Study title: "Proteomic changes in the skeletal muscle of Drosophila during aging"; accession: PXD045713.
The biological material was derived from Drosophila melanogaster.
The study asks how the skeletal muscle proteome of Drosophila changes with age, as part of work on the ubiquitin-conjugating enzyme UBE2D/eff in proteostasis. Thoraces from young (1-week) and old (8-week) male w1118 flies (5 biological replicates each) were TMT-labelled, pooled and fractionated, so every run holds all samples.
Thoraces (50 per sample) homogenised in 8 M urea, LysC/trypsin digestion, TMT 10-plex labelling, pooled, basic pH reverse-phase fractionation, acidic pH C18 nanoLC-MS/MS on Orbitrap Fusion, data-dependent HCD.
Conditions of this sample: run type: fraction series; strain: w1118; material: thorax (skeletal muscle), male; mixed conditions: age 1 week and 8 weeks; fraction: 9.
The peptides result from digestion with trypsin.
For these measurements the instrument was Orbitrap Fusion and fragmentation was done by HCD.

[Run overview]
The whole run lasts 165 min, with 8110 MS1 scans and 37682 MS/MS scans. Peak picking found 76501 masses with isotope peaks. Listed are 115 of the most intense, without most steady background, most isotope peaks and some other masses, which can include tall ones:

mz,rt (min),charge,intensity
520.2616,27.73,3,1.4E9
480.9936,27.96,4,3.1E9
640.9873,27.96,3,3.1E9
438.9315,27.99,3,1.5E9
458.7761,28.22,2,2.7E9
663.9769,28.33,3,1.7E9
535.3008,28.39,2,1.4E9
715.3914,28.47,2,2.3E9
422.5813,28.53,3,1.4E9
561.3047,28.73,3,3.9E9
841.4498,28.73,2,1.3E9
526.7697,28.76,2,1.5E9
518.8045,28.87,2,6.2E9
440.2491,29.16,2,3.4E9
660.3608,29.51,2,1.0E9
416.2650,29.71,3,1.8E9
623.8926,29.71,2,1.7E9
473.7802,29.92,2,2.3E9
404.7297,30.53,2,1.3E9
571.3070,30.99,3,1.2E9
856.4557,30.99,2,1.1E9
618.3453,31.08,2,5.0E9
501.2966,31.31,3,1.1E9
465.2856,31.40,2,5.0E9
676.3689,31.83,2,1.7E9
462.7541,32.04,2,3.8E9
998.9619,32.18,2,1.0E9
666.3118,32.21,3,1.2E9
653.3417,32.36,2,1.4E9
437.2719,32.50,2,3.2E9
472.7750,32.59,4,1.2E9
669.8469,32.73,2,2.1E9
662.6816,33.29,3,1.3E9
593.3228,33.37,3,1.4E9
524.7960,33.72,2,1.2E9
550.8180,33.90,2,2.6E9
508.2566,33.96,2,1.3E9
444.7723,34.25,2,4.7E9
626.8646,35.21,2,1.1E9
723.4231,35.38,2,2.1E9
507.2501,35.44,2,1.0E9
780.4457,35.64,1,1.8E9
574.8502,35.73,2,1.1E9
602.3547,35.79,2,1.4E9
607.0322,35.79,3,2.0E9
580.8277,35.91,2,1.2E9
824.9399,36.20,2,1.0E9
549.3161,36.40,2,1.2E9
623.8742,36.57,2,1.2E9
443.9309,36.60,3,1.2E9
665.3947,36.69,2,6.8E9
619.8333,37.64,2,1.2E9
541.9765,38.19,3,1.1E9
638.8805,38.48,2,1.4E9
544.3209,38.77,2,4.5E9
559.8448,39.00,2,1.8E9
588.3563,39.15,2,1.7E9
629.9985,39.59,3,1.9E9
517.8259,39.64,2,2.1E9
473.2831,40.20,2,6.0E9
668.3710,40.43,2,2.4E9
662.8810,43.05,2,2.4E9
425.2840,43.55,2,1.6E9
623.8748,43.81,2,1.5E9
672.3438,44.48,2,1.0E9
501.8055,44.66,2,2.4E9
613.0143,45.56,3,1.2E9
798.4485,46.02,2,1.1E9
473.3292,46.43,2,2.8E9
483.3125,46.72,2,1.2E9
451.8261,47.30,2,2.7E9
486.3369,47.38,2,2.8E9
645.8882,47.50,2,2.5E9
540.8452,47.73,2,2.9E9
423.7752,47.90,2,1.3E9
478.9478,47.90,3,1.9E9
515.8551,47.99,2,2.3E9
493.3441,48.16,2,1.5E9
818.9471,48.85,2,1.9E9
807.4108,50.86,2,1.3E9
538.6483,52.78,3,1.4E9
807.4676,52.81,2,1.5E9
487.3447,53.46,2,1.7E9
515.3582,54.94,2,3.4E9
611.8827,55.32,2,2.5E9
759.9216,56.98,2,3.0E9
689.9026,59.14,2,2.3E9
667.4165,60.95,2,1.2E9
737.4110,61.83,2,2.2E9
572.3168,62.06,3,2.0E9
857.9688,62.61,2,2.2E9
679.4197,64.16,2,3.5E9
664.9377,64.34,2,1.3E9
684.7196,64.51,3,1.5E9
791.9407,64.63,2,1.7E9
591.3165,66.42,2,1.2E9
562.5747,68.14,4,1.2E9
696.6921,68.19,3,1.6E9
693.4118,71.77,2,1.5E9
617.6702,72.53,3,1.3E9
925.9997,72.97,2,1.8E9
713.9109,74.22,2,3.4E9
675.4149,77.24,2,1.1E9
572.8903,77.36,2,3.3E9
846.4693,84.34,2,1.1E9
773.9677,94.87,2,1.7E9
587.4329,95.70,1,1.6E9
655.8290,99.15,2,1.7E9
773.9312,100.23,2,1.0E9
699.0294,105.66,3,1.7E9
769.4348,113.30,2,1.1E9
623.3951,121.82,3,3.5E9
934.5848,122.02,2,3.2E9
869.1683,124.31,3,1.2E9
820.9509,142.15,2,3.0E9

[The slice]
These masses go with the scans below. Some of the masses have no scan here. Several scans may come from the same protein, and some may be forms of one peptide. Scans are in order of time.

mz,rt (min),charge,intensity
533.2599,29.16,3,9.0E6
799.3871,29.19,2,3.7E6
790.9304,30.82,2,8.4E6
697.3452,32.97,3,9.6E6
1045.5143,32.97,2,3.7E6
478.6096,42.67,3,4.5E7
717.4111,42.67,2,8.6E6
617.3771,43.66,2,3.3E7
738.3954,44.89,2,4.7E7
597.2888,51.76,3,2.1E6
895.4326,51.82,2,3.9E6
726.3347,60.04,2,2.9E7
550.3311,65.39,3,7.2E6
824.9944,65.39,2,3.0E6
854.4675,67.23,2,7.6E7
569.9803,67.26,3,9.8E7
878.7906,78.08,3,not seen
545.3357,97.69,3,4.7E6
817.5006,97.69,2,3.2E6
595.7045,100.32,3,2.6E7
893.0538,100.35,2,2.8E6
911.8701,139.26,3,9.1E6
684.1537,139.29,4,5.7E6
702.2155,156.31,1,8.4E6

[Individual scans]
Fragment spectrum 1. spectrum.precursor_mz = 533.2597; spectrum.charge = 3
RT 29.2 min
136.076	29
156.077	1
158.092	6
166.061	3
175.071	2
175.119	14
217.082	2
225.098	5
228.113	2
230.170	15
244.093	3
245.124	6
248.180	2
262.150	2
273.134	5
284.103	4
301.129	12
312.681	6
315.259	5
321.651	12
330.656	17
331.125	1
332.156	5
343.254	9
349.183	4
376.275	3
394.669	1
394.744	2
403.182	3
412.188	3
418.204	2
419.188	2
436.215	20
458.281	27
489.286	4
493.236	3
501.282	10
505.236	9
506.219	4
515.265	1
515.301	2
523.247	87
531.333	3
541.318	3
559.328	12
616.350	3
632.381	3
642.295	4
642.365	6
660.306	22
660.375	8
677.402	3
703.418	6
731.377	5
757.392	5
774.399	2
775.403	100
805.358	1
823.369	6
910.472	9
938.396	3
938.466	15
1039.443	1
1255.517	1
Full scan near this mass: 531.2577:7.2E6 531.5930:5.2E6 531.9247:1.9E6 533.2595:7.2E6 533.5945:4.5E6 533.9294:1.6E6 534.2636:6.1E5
Sequence: [+229.1629]-LDTTDYHSSSSR (99%)
From: Jitterbug, isoform N (jbug, A0A0B4KFF9)
What each peak is:
ion	m/z
y1	175.119
y2	262.150
y3	349.183
y4	436.215
y5	523.247
y6	660.306
y6(2+)	330.656
y7	823.369
y7(2+)	412.188
y8	938.396
y9	1039.443
y11	1255.517
b1	343.254
b2	458.281
b3	559.328
b4	660.375
b5	775.403
b6	938.466
y1-17	158.092
y2-17	245.124
y3-17	332.156
y4-18	418.204
y4-17	419.188
y5-18	505.236
y5-17	506.219
y6-18	642.295
y6-18(2+)	321.651
y7-18	805.358
y7-18(2+)	403.182
b3-18	541.318
b4-18	642.365
b5-18	757.392
a1	315.259
a3	531.333
a4	632.381
a6	910.472
int SS	175.071
int DT	217.082
int HS	225.098
int YH-28	273.134
int YH	301.129
imm Y	136.076
tag ion	230.170

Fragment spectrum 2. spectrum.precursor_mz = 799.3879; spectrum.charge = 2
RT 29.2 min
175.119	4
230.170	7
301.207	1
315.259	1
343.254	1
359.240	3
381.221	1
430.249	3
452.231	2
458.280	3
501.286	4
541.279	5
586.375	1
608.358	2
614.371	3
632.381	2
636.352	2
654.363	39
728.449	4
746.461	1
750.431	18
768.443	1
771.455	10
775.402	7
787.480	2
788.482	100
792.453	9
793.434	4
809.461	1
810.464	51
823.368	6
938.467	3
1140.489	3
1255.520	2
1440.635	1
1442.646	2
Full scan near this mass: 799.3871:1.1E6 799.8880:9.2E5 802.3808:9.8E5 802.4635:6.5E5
The same neutral mass as scan 1, in a different charge state and at about the same time. The peaks in common include scan 1's b1, b2, b5, b6, y1, y7 and y11.
Sequence: [+229.1629]-LDTTDYHSSSSR (90%)
From: Jitterbug, isoform N (jbug, A0A0B4KFF9)
What each peak is:
ion	m/z
y1	175.119
y7	823.368
y10	1140.489
y11	1255.520
b1	343.254
b2	458.280
b5	775.402
b6	938.467
a1	315.259
tag ion	230.170

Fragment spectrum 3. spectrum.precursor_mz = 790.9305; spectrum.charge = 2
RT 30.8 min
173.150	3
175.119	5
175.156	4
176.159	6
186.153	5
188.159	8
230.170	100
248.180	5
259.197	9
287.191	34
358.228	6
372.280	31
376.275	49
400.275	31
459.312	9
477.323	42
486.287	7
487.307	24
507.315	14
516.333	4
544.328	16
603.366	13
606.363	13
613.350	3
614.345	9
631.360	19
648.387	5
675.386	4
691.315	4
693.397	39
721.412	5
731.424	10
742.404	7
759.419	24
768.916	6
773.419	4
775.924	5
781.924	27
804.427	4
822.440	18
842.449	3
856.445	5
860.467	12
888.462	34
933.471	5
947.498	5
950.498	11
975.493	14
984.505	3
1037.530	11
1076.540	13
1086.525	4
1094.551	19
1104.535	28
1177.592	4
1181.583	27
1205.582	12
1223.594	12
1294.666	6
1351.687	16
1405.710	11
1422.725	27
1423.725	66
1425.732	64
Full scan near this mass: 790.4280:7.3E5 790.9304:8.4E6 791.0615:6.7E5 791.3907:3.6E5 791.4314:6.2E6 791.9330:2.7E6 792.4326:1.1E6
Sequence: [+229.1629]-GLSGSQESETK[+229.1629] (99%)
From: Protein phosphatase 1 regulatory subunit 12B (Mbs, M9NEB2)
What each peak is:
ion	m/z
y1	376.275
y2	477.323
y3	606.363
y4	693.397
y5	822.440
y6	950.498
y7	1037.530
y8	1094.551
y9	1181.583
y10	1294.666
b1	287.191
b2	400.275
b3	487.307
b4	544.328
b5	631.360
b6	759.419
b7	888.462
b8	975.493
b9	1104.535
b10	1205.582
y4-18	675.386
y5-18	804.427
y6-17	933.471
y8-18	1076.540
b5-18	613.350
b9-18	1086.525
a1	259.197
a2	372.280
a3	459.312
a4	516.333
a5	603.366
a6	731.424
a7	860.467
a8	947.498
a10	1177.592
precursor-18(2+)	781.924
tag ion	230.170

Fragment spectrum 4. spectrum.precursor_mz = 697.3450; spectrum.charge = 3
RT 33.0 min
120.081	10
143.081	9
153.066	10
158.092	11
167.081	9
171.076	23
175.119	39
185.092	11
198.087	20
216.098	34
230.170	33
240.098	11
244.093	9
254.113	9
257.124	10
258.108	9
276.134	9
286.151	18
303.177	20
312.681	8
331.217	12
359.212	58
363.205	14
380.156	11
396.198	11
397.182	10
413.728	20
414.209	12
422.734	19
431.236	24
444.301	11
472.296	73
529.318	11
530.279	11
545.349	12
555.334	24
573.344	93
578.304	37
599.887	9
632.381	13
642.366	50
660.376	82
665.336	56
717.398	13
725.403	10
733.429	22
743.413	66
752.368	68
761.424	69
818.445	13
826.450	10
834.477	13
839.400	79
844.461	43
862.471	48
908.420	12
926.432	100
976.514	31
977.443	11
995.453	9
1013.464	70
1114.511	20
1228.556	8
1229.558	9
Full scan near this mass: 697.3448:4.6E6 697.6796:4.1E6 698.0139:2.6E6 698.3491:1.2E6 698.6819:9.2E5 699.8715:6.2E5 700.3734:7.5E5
Sequence: [+229.1629]-ELTSTTNTSSSSSFQQR (99%)
From: Jitterbug, isoform N (jbug, A0A0B4KFF9)
What each peak is:
ion	m/z
y1	175.119
y2	303.177
y3	431.236
y4	578.304
y5	665.336
y6	752.368
y7	839.400
y8	926.432
y9	1013.464
y10	1114.511
y11	1228.556
b1	359.212
b2	472.296
b3	573.344
b4	660.376
b5	761.424
b6	862.471
b7	976.514
y1-17	158.092
y2-17	286.151
y3-17	414.209
y8-18	908.420
y9-18	995.453
b3-18	555.334
b4-18	642.366
b5-18	743.413
b6-18	844.461
a1	331.217
a2	444.301
a3	545.349
a4	632.381
a5	733.429
a6	834.477
int TN-18	198.087
int TN	216.098
int QQ	257.124
int FQ	276.134
imm F	120.081
tag ion	230.170
y11+i	1229.558

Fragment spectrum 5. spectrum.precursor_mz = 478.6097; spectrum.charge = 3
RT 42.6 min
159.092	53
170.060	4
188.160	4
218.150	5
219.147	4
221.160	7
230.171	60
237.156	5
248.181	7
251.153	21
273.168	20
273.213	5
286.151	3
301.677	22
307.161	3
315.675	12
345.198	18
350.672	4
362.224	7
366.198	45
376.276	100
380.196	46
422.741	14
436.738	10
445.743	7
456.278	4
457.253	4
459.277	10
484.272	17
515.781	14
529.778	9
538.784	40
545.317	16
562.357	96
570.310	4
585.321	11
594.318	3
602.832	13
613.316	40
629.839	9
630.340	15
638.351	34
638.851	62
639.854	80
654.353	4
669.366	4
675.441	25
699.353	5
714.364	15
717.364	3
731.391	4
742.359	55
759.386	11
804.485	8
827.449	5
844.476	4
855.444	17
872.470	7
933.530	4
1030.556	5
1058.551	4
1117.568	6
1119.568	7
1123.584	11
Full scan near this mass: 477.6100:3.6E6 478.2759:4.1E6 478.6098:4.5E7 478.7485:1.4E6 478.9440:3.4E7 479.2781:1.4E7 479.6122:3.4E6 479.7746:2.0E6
Sequence: [+229.1629]-DREELWK[+229.1629] (99%)
From: Widerborst, isoform H (wdb, A0A6F7R657)
What each peak is:
ion	m/z
y1	376.276
y2	562.357
y3	675.441
y4	804.485
y5	933.530
y6(2+)	545.317
b1	345.198
b2(2+)	251.153
b3	630.340
b3(2+)	315.675
b4	759.386
b4(2+)	380.196
b5	872.470
b5(2+)	436.738
b6	1058.551
b6(2+)	529.778
y2-17(2+)	273.168
b2-17	484.272
b3-17	613.316
b3-17(2+)	307.161
b4-17	742.359
b5-17	855.444
a4	731.391
a5	844.476
a6	1030.556
int RE	286.151
imm W	159.092
tag ion	230.171

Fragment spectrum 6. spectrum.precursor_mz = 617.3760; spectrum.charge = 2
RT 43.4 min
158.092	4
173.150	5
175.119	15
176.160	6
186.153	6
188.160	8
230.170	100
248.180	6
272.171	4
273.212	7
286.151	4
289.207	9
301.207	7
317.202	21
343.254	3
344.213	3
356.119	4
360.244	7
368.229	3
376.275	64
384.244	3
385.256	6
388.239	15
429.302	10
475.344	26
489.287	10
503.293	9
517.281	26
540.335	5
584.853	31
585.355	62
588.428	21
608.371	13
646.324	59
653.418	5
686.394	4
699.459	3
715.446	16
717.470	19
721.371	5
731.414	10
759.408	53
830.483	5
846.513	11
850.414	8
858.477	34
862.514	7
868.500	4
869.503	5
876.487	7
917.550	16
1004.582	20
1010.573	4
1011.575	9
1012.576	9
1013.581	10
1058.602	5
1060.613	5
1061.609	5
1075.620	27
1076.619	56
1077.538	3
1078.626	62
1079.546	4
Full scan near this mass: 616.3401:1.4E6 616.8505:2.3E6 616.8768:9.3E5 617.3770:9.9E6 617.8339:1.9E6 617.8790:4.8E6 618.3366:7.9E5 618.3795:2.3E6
Sequence: [+229.1629]-SAEELVK[+229.1629] (99%)
From: Protein phosphatase 1 regulatory subunit 12B (Mbs, M9NEB2)
What each peak is:
ion	m/z
y1	376.275
y2	475.344
y3	588.428
y4	717.470
y5	846.513
y6	917.550
b1	317.202
b2	388.239
b3	517.281
b4	646.324
b5	759.408
b6	858.477
y4-18	699.459
a1	289.207
a2	360.244
a3	489.287
a5	731.414
a6	830.483
precursor-18(2+)	608.371
tag ion	230.170

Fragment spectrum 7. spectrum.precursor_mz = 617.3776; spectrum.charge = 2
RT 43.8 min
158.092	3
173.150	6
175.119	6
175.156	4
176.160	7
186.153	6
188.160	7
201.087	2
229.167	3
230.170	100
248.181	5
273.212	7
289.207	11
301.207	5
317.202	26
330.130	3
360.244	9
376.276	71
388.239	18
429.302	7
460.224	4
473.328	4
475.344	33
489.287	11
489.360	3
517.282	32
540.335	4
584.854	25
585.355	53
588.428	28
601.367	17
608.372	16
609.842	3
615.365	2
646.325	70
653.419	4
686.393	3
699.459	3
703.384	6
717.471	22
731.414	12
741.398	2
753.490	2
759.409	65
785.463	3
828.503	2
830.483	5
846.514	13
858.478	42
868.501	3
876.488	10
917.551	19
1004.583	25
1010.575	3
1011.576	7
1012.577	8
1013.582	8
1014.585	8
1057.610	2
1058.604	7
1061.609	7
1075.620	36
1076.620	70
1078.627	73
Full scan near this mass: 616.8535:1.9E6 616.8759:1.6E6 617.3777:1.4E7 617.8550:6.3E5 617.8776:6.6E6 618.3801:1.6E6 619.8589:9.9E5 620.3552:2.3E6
The same precursor as scan 6 and at about the same time. The peaks in common include scan 6's b5, b6, y1, y2, y3, y4, y5 and y6.
Sequence: [+229.1629]-SAEELVK[+229.1629] (99%)
From: Protein phosphatase 1 regulatory subunit 12B (Mbs, M9NEB2)
What each peak is:
ion	m/z
y1	376.276
y2	475.344
y3	588.428
y4	717.471
y5	846.514
y6	917.551
b1	317.202
b2	388.239
b3	517.282
b4	646.325
b5	759.409
b6	858.478
y4-18	699.459
y5-18	828.503
b5-18	741.398
a1	289.207
a2	360.244
a3	489.287
a5	731.414
a6	830.483
precursor-18(2+)	608.372
int AE	201.087
int AEE	330.130
tag ion	230.170

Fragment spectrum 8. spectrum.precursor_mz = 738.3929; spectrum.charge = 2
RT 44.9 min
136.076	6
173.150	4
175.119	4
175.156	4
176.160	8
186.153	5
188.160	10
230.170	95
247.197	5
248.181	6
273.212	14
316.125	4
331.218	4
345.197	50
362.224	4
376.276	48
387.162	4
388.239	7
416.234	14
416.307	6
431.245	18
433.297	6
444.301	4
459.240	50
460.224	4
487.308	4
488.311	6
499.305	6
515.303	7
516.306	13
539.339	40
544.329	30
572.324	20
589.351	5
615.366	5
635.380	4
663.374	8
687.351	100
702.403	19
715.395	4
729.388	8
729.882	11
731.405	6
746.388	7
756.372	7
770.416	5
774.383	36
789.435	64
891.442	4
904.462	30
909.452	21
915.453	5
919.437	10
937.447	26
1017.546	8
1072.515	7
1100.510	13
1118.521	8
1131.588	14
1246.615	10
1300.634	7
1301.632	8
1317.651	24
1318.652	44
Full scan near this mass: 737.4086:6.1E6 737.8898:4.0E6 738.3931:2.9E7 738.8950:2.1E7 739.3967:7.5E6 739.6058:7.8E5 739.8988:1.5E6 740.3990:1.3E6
Sequence: [+229.1629]-DNIDSYYK[+229.1629] (99%)
From: RE70135p1 (CG8607-RA, G2J633)
What each peak is:
ion	m/z
y1	376.276
y2	539.339
y3	702.403
y4	789.435
y5	904.462
y6	1017.546
y7	1131.588
b1	345.197
b2	459.240
b3	572.324
b4	687.351
b5	774.383
b6	937.447
b7	1100.510
b5-18	756.372
b6-18	919.437
a2	431.245
a3	544.329
a5	746.388
a6	909.452
a7	1072.515
precursor-18(2+)	729.388
precursor-17(2+)	729.882
imm Y	136.076
tag ion	230.170

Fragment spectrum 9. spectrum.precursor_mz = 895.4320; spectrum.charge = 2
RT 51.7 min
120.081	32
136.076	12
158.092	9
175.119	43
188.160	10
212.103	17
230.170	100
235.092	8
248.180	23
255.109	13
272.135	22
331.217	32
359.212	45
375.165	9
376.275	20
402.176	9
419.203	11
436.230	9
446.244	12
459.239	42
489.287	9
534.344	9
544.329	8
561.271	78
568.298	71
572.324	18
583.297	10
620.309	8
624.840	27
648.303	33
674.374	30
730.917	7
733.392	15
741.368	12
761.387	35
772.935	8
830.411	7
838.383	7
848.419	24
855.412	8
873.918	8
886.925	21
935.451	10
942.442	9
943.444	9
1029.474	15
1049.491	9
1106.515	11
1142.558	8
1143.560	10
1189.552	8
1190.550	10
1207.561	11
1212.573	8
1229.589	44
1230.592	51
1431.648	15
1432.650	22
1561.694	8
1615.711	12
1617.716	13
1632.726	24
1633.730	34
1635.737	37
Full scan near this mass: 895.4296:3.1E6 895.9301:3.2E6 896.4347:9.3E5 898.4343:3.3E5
Sequence: [+229.1629]-ESDSLSSNGTFFNR (99%)
From: RE40670p (Q5U190)
What each peak is:
ion	m/z
y1	175.119
y3	436.230
y4	583.297
y6	741.368
y7	855.412
y8	942.442
y9	1029.474
y10	1142.558
y11	1229.589
y13	1431.648
b1	359.212
b2	446.244
b3	561.271
b4	648.303
b5	761.387
b6	848.419
b7	935.451
b8	1049.491
b9	1106.515
b10	1207.561
y1-17	158.092
y2-17	272.135
y3-17	419.203
y7-17	838.383
y11-17	1212.573
b6-18	830.411
b10-18	1189.552
a1	331.217
a4	620.309
a5	733.392
precursor-17(2+)	886.925
imm F	120.081
tag ion	230.170
y8+i	943.444
y10+i	1143.560
b10-18+i	1190.550
y11+i	1230.592
y13+i	1432.650

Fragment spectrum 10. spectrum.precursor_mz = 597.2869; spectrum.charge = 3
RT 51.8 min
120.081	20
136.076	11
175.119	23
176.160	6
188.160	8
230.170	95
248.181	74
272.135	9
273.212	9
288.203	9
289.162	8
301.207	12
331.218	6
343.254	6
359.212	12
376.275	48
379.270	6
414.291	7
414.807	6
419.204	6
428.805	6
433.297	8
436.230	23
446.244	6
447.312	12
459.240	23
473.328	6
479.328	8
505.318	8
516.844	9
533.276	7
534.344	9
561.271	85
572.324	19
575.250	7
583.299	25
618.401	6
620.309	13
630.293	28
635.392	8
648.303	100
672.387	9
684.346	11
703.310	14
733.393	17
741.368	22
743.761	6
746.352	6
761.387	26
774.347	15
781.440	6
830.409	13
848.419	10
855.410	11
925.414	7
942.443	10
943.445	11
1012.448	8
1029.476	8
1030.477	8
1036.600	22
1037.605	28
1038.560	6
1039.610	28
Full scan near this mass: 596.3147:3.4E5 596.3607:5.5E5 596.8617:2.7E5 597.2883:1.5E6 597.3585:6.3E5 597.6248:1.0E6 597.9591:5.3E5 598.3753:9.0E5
The same neutral mass as scan 9, at another charge and at about the same time. Recurring here: scan 9's b6, y1, y3, y4, y6, y7, y8 and y9.
Sequence: [+229.1629]-ESDSLSSNGTFFNR (90%)
From: RE40670p (Q5U190)
What each peak is:
ion	m/z
y1	175.119
y2	289.162
y3	436.230
y4	583.299
y5	684.346
y6	741.368
y7	855.410
y8	942.443
y9	1029.476
b1	359.212
b2	446.244
b3	561.271
b4	648.303
b5	761.387
b6	848.419
y2-17	272.135
y3-17	419.204
y8-17	925.414
y9-17	1012.448
b4-18	630.293
b6-18	830.409
a1	331.218
a3	533.276
a4	620.309
a5	733.393
imm F	120.081
tag ion	230.170
y8+i	943.445
y9+i	1030.477

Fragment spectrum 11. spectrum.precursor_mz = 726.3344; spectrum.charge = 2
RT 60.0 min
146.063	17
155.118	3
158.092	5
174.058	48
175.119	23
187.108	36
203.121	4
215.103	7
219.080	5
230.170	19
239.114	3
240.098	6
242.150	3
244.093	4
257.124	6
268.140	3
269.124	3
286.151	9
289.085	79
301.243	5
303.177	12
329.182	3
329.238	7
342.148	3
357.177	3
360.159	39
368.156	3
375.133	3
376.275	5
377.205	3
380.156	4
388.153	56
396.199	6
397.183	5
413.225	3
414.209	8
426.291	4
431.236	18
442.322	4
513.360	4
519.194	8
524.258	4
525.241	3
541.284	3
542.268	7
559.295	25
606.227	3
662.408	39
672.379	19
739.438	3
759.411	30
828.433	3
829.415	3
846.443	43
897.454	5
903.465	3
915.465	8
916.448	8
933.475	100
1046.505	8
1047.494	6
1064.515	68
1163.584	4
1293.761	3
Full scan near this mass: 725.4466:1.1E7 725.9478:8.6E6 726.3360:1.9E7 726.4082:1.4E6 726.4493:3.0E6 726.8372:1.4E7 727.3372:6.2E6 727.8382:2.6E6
Sequence: [+42.0106]-MDVMSSSLQQQR (99%)
From: Guanine nucleotide-binding protein subunit gamma-1 (Ggamma1, P38040)
What each peak is:
ion	m/z
y1	175.119
y2	303.177
y3	431.236
y4	559.295
y5	672.379
y6	759.411
y7	846.443
y8	933.475
y9	1064.515
y10	1163.584
b1	174.058
b2	289.085
b3	388.153
b4	519.194
b5	606.227
y1-17	158.092
y2-17	286.151
y3-18	413.225
y3-17	414.209
y4-18	541.284
y4-17	542.268
y7-18	828.433
y7-17	829.415
y8-18	915.465
y8-17	916.448
y9-18	1046.505
y9-17	1047.494
a1	146.063
a3	360.159
int DV-28	187.108
int DV	215.103
int MS	219.080
int LQ	242.150
int QQ	257.124
int SLQ	329.182

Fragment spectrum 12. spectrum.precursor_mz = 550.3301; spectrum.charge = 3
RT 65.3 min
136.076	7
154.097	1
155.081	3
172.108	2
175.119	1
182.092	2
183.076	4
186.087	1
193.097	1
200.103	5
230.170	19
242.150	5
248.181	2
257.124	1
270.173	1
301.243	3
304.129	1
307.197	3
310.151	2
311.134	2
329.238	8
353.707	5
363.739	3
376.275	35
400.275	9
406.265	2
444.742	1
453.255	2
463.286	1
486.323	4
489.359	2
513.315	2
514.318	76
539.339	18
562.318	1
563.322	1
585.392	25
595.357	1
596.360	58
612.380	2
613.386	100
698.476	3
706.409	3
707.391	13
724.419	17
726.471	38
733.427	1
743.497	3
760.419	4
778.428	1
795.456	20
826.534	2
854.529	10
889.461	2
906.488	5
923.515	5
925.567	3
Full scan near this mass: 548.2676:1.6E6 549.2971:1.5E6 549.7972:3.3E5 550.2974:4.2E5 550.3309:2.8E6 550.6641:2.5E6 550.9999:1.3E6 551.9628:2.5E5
Sequence: [+229.1629]-VANVLQAQGYK[+229.1629] (99%)
From: long-chain-fatty-acid--CoA ligase (Fatp1, E1JHE4)
What each peak is:
ion	m/z
y1	376.275
y2	539.339
y2(2+)	270.173
y3	596.360
y4	724.419
y5	795.456
y6	923.515
b1	329.238
b2	400.275
b3	514.318
b4	613.386
b5	726.471
b6	854.529
b7	925.567
y4-18	706.409
y4-17	707.391
y5-17	778.428
y6-17	906.488
a1	301.243
a3	486.323
a4	585.392
a5	698.476
a6	826.534
int QA-28	172.108
int AN	186.087
int QA	200.103
int LQ	242.150
int AQG	257.124
imm Y	136.076
tag ion	230.170

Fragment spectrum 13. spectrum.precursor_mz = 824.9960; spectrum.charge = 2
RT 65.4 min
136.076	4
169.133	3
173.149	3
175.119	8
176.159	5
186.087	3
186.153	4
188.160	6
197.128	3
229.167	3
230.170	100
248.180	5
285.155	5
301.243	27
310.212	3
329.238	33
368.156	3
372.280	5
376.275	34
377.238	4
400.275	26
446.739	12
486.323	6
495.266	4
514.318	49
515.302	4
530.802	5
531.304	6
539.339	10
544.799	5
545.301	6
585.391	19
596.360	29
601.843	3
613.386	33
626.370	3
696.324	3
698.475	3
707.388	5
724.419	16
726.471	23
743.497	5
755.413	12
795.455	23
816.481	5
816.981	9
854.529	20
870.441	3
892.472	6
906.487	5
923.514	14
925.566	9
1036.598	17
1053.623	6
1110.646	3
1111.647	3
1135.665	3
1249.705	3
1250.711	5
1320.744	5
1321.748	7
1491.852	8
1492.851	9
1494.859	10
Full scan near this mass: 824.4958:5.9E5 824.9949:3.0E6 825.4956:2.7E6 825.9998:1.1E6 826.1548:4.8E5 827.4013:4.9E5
The same neutral mass as scan 12, at another charge and at about the same time. The peaks in common include scan 12's b6, b7, y1, y2, y3, y4, y5 and y6.
Sequence: [+229.1629]-VANVLQAQGYK[+229.1629] (99%)
From: long-chain-fatty-acid--CoA ligase (Fatp1, E1JHE4)
What each peak is:
ion	m/z
y1	376.275
y2	539.339
y3	596.360
y4	724.419
y5	795.455
y6	923.514
y7	1036.598
y8	1135.665
y9	1249.705
y10	1320.744
b1	329.238
b2	400.275
b3	514.318
b4	613.386
b5	726.471
b6	854.529
b7	925.566
b8	1053.623
b9	1110.646
y4-17	707.388
y6-17	906.487
a1	301.243
a2	372.280
a3	486.323
a4	585.391
a5	698.475
precursor-17(2+)	816.481
int AN	186.087
int ANV	285.155
imm Y	136.076
tag ion	230.170
precursor-17(2+)+i	816.981
b9+i	1111.647
y9+i	1250.711
y10+i	1321.748

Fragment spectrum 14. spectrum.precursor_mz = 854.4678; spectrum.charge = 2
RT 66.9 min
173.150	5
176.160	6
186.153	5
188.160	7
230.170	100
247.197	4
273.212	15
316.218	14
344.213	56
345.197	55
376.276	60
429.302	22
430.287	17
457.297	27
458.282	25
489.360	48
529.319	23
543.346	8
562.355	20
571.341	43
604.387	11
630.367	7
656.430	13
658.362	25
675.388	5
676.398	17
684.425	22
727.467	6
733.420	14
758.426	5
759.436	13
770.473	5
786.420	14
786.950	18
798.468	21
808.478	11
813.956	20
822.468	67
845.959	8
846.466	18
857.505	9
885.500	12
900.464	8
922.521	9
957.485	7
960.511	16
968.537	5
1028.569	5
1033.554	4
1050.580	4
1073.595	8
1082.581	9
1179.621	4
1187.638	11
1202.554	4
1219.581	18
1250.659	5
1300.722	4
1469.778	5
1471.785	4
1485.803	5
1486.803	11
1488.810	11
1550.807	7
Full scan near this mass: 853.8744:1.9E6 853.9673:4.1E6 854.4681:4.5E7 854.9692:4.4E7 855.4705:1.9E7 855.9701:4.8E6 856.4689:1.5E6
Sequence: [+229.1629]-DIAEQNGFDIK[+229.1629] (99%)
From: Beta-ureidopropionase (pyd3, Q6NP10)
What each peak is:
ion	m/z
y1	376.276
y2	489.360
y3	604.387
y5	808.478
y6	922.521
y7	1050.580
y8	1179.621
y9	1250.659
b1	345.197
b2	458.282
b3	529.319
b4	658.362
b5	786.420
b6	900.464
b7	957.485
b9	1219.581
y7-17	1033.554
b9-17	1202.554
a2	430.287
a4	630.367
a5	758.426
precursor-17(2+)	845.959
tag ion	230.170
Probably mixed in: [+229.1629]-NINLNSM[+15.9949]NWK[+229.1629], charge 2, m/z 854.47; its peaks: b2 457.297, y2 562.355, b3 571.341, y3 676.398, b4 684.425, b5 798.468, b6 885.500

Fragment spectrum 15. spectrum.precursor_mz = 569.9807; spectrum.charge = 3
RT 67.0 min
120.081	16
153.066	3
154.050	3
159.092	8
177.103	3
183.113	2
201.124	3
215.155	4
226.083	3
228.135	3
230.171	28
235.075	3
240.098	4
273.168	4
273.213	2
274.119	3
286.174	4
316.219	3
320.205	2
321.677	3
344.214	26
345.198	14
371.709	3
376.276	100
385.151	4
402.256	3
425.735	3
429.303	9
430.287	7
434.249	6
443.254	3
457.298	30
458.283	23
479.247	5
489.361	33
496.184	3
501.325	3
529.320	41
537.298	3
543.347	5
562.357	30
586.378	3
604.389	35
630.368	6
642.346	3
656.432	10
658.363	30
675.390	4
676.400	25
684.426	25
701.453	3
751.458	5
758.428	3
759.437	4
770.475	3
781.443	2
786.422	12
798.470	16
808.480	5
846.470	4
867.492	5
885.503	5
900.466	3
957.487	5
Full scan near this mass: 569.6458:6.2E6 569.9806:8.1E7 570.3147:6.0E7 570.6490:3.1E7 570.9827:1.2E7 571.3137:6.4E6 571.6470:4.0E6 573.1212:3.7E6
Same neutral mass as scan 14, in a different charge state and at about the same time. The peaks in common include that scan's b4, b5, b6, b7, y1, y2, y3 and y5.
Sequence: [+229.1629]-DIAEQNGFDIK[+229.1629] (99%)
From: Beta-ureidopropionase (pyd3, Q6NP10)
What each peak is:
ion	m/z
y1	376.276
y2	489.361
y3	604.389
y4	751.458
y5	808.480
b1	345.198
b2	458.283
b3	529.320
b4	658.363
b5	786.422
b6	900.466
b7	957.487
y3-18	586.378
a2	430.287
a3	501.325
a4	630.368
a5	758.428
imm F	120.081
tag ion	230.171
Probably mixed in: [+229.1629]-NINLNSM[+15.9949]NWK[+229.1629], charge 3, m/z 569.98; its peaks: b2 457.298, y2 562.357, y3 676.400, b4 684.426, b5 798.470, b6 885.503

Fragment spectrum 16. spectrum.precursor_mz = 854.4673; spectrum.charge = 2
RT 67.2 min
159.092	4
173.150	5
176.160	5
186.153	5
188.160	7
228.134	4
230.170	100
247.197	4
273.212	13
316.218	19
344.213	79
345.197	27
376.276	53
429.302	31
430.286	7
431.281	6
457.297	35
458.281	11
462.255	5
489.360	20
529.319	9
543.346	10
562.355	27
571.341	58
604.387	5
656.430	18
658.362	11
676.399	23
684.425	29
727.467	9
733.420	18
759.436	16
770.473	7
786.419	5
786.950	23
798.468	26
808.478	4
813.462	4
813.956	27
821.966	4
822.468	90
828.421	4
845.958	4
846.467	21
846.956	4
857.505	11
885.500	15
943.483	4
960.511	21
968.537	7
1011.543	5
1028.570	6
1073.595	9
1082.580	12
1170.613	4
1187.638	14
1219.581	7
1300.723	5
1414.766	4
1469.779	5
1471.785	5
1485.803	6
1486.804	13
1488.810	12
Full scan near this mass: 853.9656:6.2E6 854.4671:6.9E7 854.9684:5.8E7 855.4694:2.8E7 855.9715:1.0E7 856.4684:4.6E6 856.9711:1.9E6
The same neutral mass as scan 15, at another charge and at about the same time. Shared peaks include that scan's b2, b3, b4, b5, y1, y2, y3 and y5.
Sequence: [+229.1629]-DIAEQNGFDIK[+229.1629] (98%)
From: Beta-ureidopropionase (pyd3, Q6NP10)
What each peak is:
ion	m/z
y1	376.276
y2	489.360
y3	604.387
y5	808.478
b1	345.197
b2	458.281
b3	529.319
b4	658.362
b5	786.419
b9	1219.581
a2	430.286
precursor-17(2+)	845.958
tag ion	230.170
Probably mixed in: [+229.1629]-NINLNSM[+15.9949]NWK[+229.1629], charge 2, m/z 854.47; its peaks: b2 457.297, y2 562.355, b3 571.341, y3 676.399, b4 684.425, b5 798.468, b6 885.500

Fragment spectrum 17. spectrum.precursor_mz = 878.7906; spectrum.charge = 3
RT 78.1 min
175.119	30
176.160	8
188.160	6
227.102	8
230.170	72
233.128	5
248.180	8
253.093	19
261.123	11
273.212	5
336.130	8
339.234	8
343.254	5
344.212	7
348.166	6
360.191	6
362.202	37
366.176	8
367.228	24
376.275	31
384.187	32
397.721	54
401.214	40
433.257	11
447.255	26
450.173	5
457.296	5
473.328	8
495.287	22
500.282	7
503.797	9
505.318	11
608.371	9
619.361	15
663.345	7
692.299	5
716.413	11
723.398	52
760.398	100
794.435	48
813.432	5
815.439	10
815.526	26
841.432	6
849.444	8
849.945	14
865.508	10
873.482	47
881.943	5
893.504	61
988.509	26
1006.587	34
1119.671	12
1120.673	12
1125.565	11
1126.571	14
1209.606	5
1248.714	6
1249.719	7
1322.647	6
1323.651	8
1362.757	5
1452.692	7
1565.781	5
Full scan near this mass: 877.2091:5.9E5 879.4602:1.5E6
Sequence: [+229.1629]-HQLDAVLIENM[+15.9949]HDIPYVPER (99%)
From: RE70135p1 (CG8607-RA, G2J633)
What each peak is:
ion	m/z
y1	175.119
y3	401.214
y4	500.282
y5	663.345
y6	760.398
y7	873.482
y8	988.509
y9	1125.565
b1	367.228
b2	495.287
b3	608.371
b4	723.398
b4(2+)	362.202
b5	794.435
b5(2+)	397.721
b6	893.504
b6(2+)	447.255
b7	1006.587
b7(2+)	503.797
b8	1119.671
b9	1248.714
b10	1362.757
y3-17	384.187
y11-64	1322.647
a1	339.234
a6	865.508
int PE	227.102
int PY-28	233.128
int HD	253.093
int PY	261.123
int PYV	360.191
int HDI	366.176
tag ion	230.170
b8+i	1120.673
y9+i	1126.571
b9+i	1249.719
y11-64+i	1323.651

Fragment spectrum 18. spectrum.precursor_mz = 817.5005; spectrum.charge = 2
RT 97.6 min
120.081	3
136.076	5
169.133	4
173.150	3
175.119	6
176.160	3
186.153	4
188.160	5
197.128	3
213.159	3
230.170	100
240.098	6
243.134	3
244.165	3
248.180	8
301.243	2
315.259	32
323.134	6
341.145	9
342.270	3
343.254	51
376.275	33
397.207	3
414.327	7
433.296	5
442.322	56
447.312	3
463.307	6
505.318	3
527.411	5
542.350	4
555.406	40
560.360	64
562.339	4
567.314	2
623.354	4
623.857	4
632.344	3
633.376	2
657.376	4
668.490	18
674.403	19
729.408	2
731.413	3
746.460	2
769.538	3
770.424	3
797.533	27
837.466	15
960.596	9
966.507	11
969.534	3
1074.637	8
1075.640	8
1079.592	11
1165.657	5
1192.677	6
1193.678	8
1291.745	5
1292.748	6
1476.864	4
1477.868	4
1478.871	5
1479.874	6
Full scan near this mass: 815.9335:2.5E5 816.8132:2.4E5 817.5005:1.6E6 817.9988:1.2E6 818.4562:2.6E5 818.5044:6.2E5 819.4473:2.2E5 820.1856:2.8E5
Sequence: [+229.1629]-IVILEYNPSK[+229.1629] (99%)
From: Splicing factor 3B subunit 3 (Sf3b3, Q9W0M7)
What each peak is:
ion	m/z
y1	376.275
y2	463.307
y3	560.360
y4	674.403
y5	837.466
y6	966.507
y7	1079.592
y8	1192.677
y9	1291.745
b1	343.254
b2	442.322
b3	555.406
b4	668.490
b5	797.533
b6	960.596
b7	1074.637
y3-18	542.350
y4-17	657.376
a1	315.259
a2	414.327
a3	527.411
a5	769.538
int VI	213.159
int LE	243.134
imm Y	136.076
tag ion	230.170
b7+i	1075.640
y8+i	1193.678
y9+i	1292.748

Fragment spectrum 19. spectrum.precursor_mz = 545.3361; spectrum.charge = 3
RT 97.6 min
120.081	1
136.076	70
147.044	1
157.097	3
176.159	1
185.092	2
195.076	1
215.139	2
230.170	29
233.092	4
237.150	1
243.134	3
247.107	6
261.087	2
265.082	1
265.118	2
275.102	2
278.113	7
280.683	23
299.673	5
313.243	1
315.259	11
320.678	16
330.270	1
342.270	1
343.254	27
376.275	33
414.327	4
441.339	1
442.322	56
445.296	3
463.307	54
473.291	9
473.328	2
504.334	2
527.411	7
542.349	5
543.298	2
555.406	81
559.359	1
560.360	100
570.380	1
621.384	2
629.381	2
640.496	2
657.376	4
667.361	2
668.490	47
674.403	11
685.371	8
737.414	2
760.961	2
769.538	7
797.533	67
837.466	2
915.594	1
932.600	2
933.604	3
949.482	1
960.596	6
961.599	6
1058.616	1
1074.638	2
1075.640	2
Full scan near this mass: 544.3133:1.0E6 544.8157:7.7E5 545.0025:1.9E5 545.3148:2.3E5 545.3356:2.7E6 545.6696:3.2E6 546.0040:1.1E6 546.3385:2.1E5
Same neutral mass as scan 18, at another charge and at about the same time. Shared peaks include that scan's b5, b6, b7, y1, y2, y3, y4 and y5.
Sequence: [+229.1629]-IVILEYNPSK[+229.1629] (99%)
From: Splicing factor 3B subunit 3 (Sf3b3, Q9W0M7)
What each peak is:
ion	m/z
y1	376.275
y2	463.307
y3	560.360
y3(2+)	280.683
y4	674.403
y5	837.466
b1	343.254
b2	442.322
b3	555.406
b4	668.490
b5	797.533
b6	960.596
b7	1074.638
y2-18	445.296
y3-18	542.349
y4-17	657.376
y6-17	949.482
a1	315.259
a2	414.327
a3	527.411
a4	640.496
a5	769.538
a6	932.600
int PS-28	157.097
int PS	185.092
int LE-28	215.139
int LE	243.134
int YN	278.113
imm Y	136.076
tag ion	230.170
b6+i	961.599
b7+i	1075.640

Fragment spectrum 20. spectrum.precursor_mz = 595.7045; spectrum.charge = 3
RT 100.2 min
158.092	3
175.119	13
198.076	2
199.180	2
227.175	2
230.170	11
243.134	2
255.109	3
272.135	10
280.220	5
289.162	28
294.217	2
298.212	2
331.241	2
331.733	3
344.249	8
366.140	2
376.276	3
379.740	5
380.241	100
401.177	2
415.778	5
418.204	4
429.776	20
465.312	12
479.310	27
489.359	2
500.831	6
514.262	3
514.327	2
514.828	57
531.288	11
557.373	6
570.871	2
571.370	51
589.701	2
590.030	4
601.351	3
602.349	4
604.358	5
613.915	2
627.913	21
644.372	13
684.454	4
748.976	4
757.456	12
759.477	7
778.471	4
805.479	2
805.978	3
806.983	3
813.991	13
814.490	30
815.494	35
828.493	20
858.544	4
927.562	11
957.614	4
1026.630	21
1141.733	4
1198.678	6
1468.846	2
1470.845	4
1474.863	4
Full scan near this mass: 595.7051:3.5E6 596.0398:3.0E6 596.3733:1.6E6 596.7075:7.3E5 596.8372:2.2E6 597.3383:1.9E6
Sequence: [+229.1629]-K[+229.1629]GDVVALLLENR (99%)
From: long-chain-fatty-acid--CoA ligase (Fatp1, E1JHE4)
What each peak is:
ion	m/z
y1	175.119
y2	289.162
y3	418.204
y4	531.288
y5	644.372
y6	757.456
y7	828.493
y8	927.562
y9	1026.630
y11	1198.678
b1(2+)	294.217
b3	759.477
b3(2+)	380.241
b4	858.544
b4(2+)	429.776
b5	957.614
b5(2+)	479.310
b6(2+)	514.828
b7	1141.733
b7(2+)	571.370
b8(2+)	627.913
b9(2+)	684.454
b10(2+)	748.976
y1-17	158.092
y2-17	272.135
y3-17	401.177
y4-17	514.262
precursor-18(3+)	589.701
precursor-17(3+)	590.030
int LL-28	199.180
int LL	227.175
int LE	243.134
int ALL	298.212
tag ion	230.170

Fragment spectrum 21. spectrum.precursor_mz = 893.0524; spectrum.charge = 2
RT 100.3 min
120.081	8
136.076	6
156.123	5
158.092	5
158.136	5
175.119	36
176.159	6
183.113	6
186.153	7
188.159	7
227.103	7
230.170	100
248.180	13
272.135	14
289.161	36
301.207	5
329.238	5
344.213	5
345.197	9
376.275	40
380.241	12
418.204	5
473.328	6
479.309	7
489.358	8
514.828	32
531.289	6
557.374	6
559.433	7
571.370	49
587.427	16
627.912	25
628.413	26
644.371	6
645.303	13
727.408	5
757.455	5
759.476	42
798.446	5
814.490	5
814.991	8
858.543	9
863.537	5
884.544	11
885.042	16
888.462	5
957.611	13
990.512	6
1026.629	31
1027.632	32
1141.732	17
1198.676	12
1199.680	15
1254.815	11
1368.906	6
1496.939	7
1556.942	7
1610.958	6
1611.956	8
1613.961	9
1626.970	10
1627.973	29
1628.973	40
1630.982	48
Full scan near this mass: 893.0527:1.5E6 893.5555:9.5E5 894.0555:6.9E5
The same neutral mass as scan 20, at another charge and at about the same time. Shared peaks include that scan's y1, y2, y3, y4, y5, y6, y9 and y11.
Sequence: [+229.1629]-K[+229.1629]GDVVALLLENR (99%)
From: long-chain-fatty-acid--CoA ligase (Fatp1, E1JHE4)
What each peak is:
ion	m/z
y1	175.119
y2	289.161
y3	418.204
y4	531.289
y5	644.371
y6	757.455
y9	1026.629
y11	1198.676
b1	587.427
b3	759.476
b4	858.543
b5	957.611
b6(2+)	514.828
b7	1141.732
b7(2+)	571.370
b8	1254.815
b8(2+)	627.912
b10	1496.939
y1-17	158.092
y2-17	272.135
a1	559.433
precursor-17(2+)	884.544
tag ion	230.170
b8(2+)+i	628.413
precursor-17(2+)+i	885.042
y9+i	1027.632
y11+i	1199.680

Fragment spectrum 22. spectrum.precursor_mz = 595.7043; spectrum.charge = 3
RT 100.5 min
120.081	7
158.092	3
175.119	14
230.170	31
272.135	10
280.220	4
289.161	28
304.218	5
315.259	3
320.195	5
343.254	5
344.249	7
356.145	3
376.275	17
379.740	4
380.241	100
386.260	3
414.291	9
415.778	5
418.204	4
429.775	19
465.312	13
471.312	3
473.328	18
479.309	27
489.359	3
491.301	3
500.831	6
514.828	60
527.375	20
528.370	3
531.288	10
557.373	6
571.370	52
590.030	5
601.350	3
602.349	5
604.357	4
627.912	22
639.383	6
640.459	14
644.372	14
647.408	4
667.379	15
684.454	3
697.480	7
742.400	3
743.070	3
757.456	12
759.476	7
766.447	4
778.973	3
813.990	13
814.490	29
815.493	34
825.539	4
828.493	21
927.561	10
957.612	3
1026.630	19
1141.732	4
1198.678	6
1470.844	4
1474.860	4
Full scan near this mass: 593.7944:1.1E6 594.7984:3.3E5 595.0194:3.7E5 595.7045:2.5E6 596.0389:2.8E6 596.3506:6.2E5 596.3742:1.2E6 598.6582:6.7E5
The same precursor as scan 20 and at about the same time. Recurring here: scan 20's y3, y4, y5, y6, y7, y8, y9 and y11.
Sequence: [+229.1629]-K[+229.1629]GDVVALLLENR (99%)
From: long-chain-fatty-acid--CoA ligase (Fatp1, E1JHE4)
What each peak is:
ion	m/z
y1	175.119
y2	289.161
y3	418.204
y4	531.288
y5	644.372
y6	757.456
y7	828.493
y8	927.561
y9	1026.630
y11	1198.678
b3	759.476
b3(2+)	380.241
b4(2+)	429.775
b5	957.612
b5(2+)	479.309
b6(2+)	514.828
b7	1141.732
b7(2+)	571.370
b8(2+)	627.912
b9(2+)	684.454
y1-17	158.092
y2-17	272.135
precursor-17(3+)	590.030
tag ion	230.170

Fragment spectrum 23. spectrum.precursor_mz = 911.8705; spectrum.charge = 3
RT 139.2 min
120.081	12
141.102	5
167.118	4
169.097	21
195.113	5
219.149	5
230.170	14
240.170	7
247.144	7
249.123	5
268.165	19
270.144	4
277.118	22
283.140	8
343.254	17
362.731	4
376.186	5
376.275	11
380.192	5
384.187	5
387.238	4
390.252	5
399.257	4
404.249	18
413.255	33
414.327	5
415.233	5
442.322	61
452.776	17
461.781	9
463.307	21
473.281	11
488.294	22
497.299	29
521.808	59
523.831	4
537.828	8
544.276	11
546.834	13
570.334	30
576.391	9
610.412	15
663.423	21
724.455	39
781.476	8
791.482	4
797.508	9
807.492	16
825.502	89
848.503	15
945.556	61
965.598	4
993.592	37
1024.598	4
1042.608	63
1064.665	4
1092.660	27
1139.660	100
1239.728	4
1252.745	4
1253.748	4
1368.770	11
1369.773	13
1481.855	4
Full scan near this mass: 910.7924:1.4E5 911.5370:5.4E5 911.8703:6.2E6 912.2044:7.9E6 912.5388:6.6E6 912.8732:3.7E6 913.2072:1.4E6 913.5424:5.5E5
Sequence: [+229.1629]-LVPANTPAVFEILPPPGQSLSK[+229.1629] (99%)
From: Jitterbug, isoform N (jbug, A0A0B4KFF9)
What each peak is:
ion	m/z
y1	376.275
y2	463.307
y3	576.391
y4	663.423
y5	791.482
y6	848.503
y7	945.556
y7(2+)	473.281
y8	1042.608
y8(2+)	521.808
y9	1139.660
y9(2+)	570.334
y10	1252.745
b1	343.254
b2	442.322
b4	610.412
b5	724.455
b6	825.502
b8	993.592
b9	1092.660
b10	1239.728
b11	1368.770
b12	1481.855
y5-18(2+)	387.238
y8-18	1024.598
b6-18	807.492
a2	414.327
a6	797.508
a8	965.598
a9	1064.665
int PA-28	141.102
int PP-28	167.118
int PA	169.097
int PP	195.113
int VF-28	219.149
int VF	247.144
int FE-28	249.123
int VPA	268.165
int TPA	270.144
int FE	277.118
int PAN	283.140
int VFE	376.186
int PPGQ	380.192
int PANT	384.187
int PAVF	415.233
int PAVFE	544.276
imm F	120.081
tag ion	230.170
y10+i	1253.748
b11+i	1369.773

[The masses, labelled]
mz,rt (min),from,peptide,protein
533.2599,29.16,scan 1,[+229.1629]-LDTTDYHSSSSR,jbug
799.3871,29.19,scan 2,[+229.1629]-LDTTDYHSSSSR,jbug
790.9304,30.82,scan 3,[+229.1629]-GLSGSQESETK[+229.1629],Mbs
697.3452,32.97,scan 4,[+229.1629]-ELTSTTNTSSSSSFQQR,jbug
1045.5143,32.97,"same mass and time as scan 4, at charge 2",[+229.1629]-ELTSTTNTSSSSSFQQR,jbug
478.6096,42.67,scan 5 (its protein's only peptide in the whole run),[+229.1629]-DREELWK[+229.1629],wdb (rests on one peptide)
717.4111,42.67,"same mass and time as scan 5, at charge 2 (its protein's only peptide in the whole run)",[+229.1629]-DREELWK[+229.1629],wdb (rests on one peptide)
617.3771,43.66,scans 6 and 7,[+229.1629]-SAEELVK[+229.1629],Mbs
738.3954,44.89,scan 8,[+229.1629]-DNIDSYYK[+229.1629],RE70135p1 (G2J633)
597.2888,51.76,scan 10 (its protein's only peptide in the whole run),[+229.1629]-ESDSLSSNGTFFNR,RE40670p (Q5U190) (rests on one peptide)
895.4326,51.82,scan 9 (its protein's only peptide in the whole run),[+229.1629]-ESDSLSSNGTFFNR,RE40670p (Q5U190) (rests on one peptide)
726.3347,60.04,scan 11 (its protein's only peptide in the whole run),[+42.0106]-MDVMSSSLQQQR,Ggamma1 (rests on one peptide)
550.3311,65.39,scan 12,[+229.1629]-VANVLQAQGYK[+229.1629],Fatp1
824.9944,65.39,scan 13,[+229.1629]-VANVLQAQGYK[+229.1629],Fatp1
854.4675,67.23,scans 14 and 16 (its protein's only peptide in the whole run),[+229.1629]-DIAEQNGFDIK[+229.1629],pyd3 (rests on one peptide)
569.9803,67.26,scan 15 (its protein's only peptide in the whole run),[+229.1629]-DIAEQNGFDIK[+229.1629],pyd3 (rests on one peptide)
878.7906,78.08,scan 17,[+229.1629]-HQLDAVLIENM[+15.9949]HDIPYVPER,RE70135p1 (G2J633)
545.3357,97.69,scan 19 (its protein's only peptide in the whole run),[+229.1629]-IVILEYNPSK[+229.1629],Sf3b3 (rests on one peptide)
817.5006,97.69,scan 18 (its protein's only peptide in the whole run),[+229.1629]-IVILEYNPSK[+229.1629],Sf3b3 (rests on one peptide)
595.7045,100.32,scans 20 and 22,[+229.1629]-K[+229.1629]GDVVALLLENR,Fatp1
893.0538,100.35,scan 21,[+229.1629]-K[+229.1629]GDVVALLLENR,Fatp1
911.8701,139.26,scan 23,[+229.1629]-LVPANTPAVFEILPPPGQSLSK[+229.1629],jbug
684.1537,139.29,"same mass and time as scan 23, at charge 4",[+229.1629]-LVPANTPAVFEILPPPGQSLSK[+229.1629],jbug
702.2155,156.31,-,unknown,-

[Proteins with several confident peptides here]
- Scans 1, 2, 4 and 23: 3 peptides of Jitterbug, isoform N (jbug, A0A0B4KFF9). These scans cover residues 711-722, 807-823 and 1218-1239 of its 2990 residues.
- Scans 3, 6 and 7: 2 peptides of Protein phosphatase 1 regulatory subunit 12B (Mbs, M9NEB2). These scans cover residues 645-651 and 870-880 of its 1273 residues.
- Scans 8 and 17: 2 peptides of RE70135p1 (CG8607-RA, G2J633). These scans cover residues 59-78 and 236-243 of its 283 residues.
- Scans 12, 13, 20, 21 and 22: 2 peptides of long-chain-fatty-acid--CoA ligase (Fatp1, E1JHE4). These scans cover residues 214-236 of its 746 residues.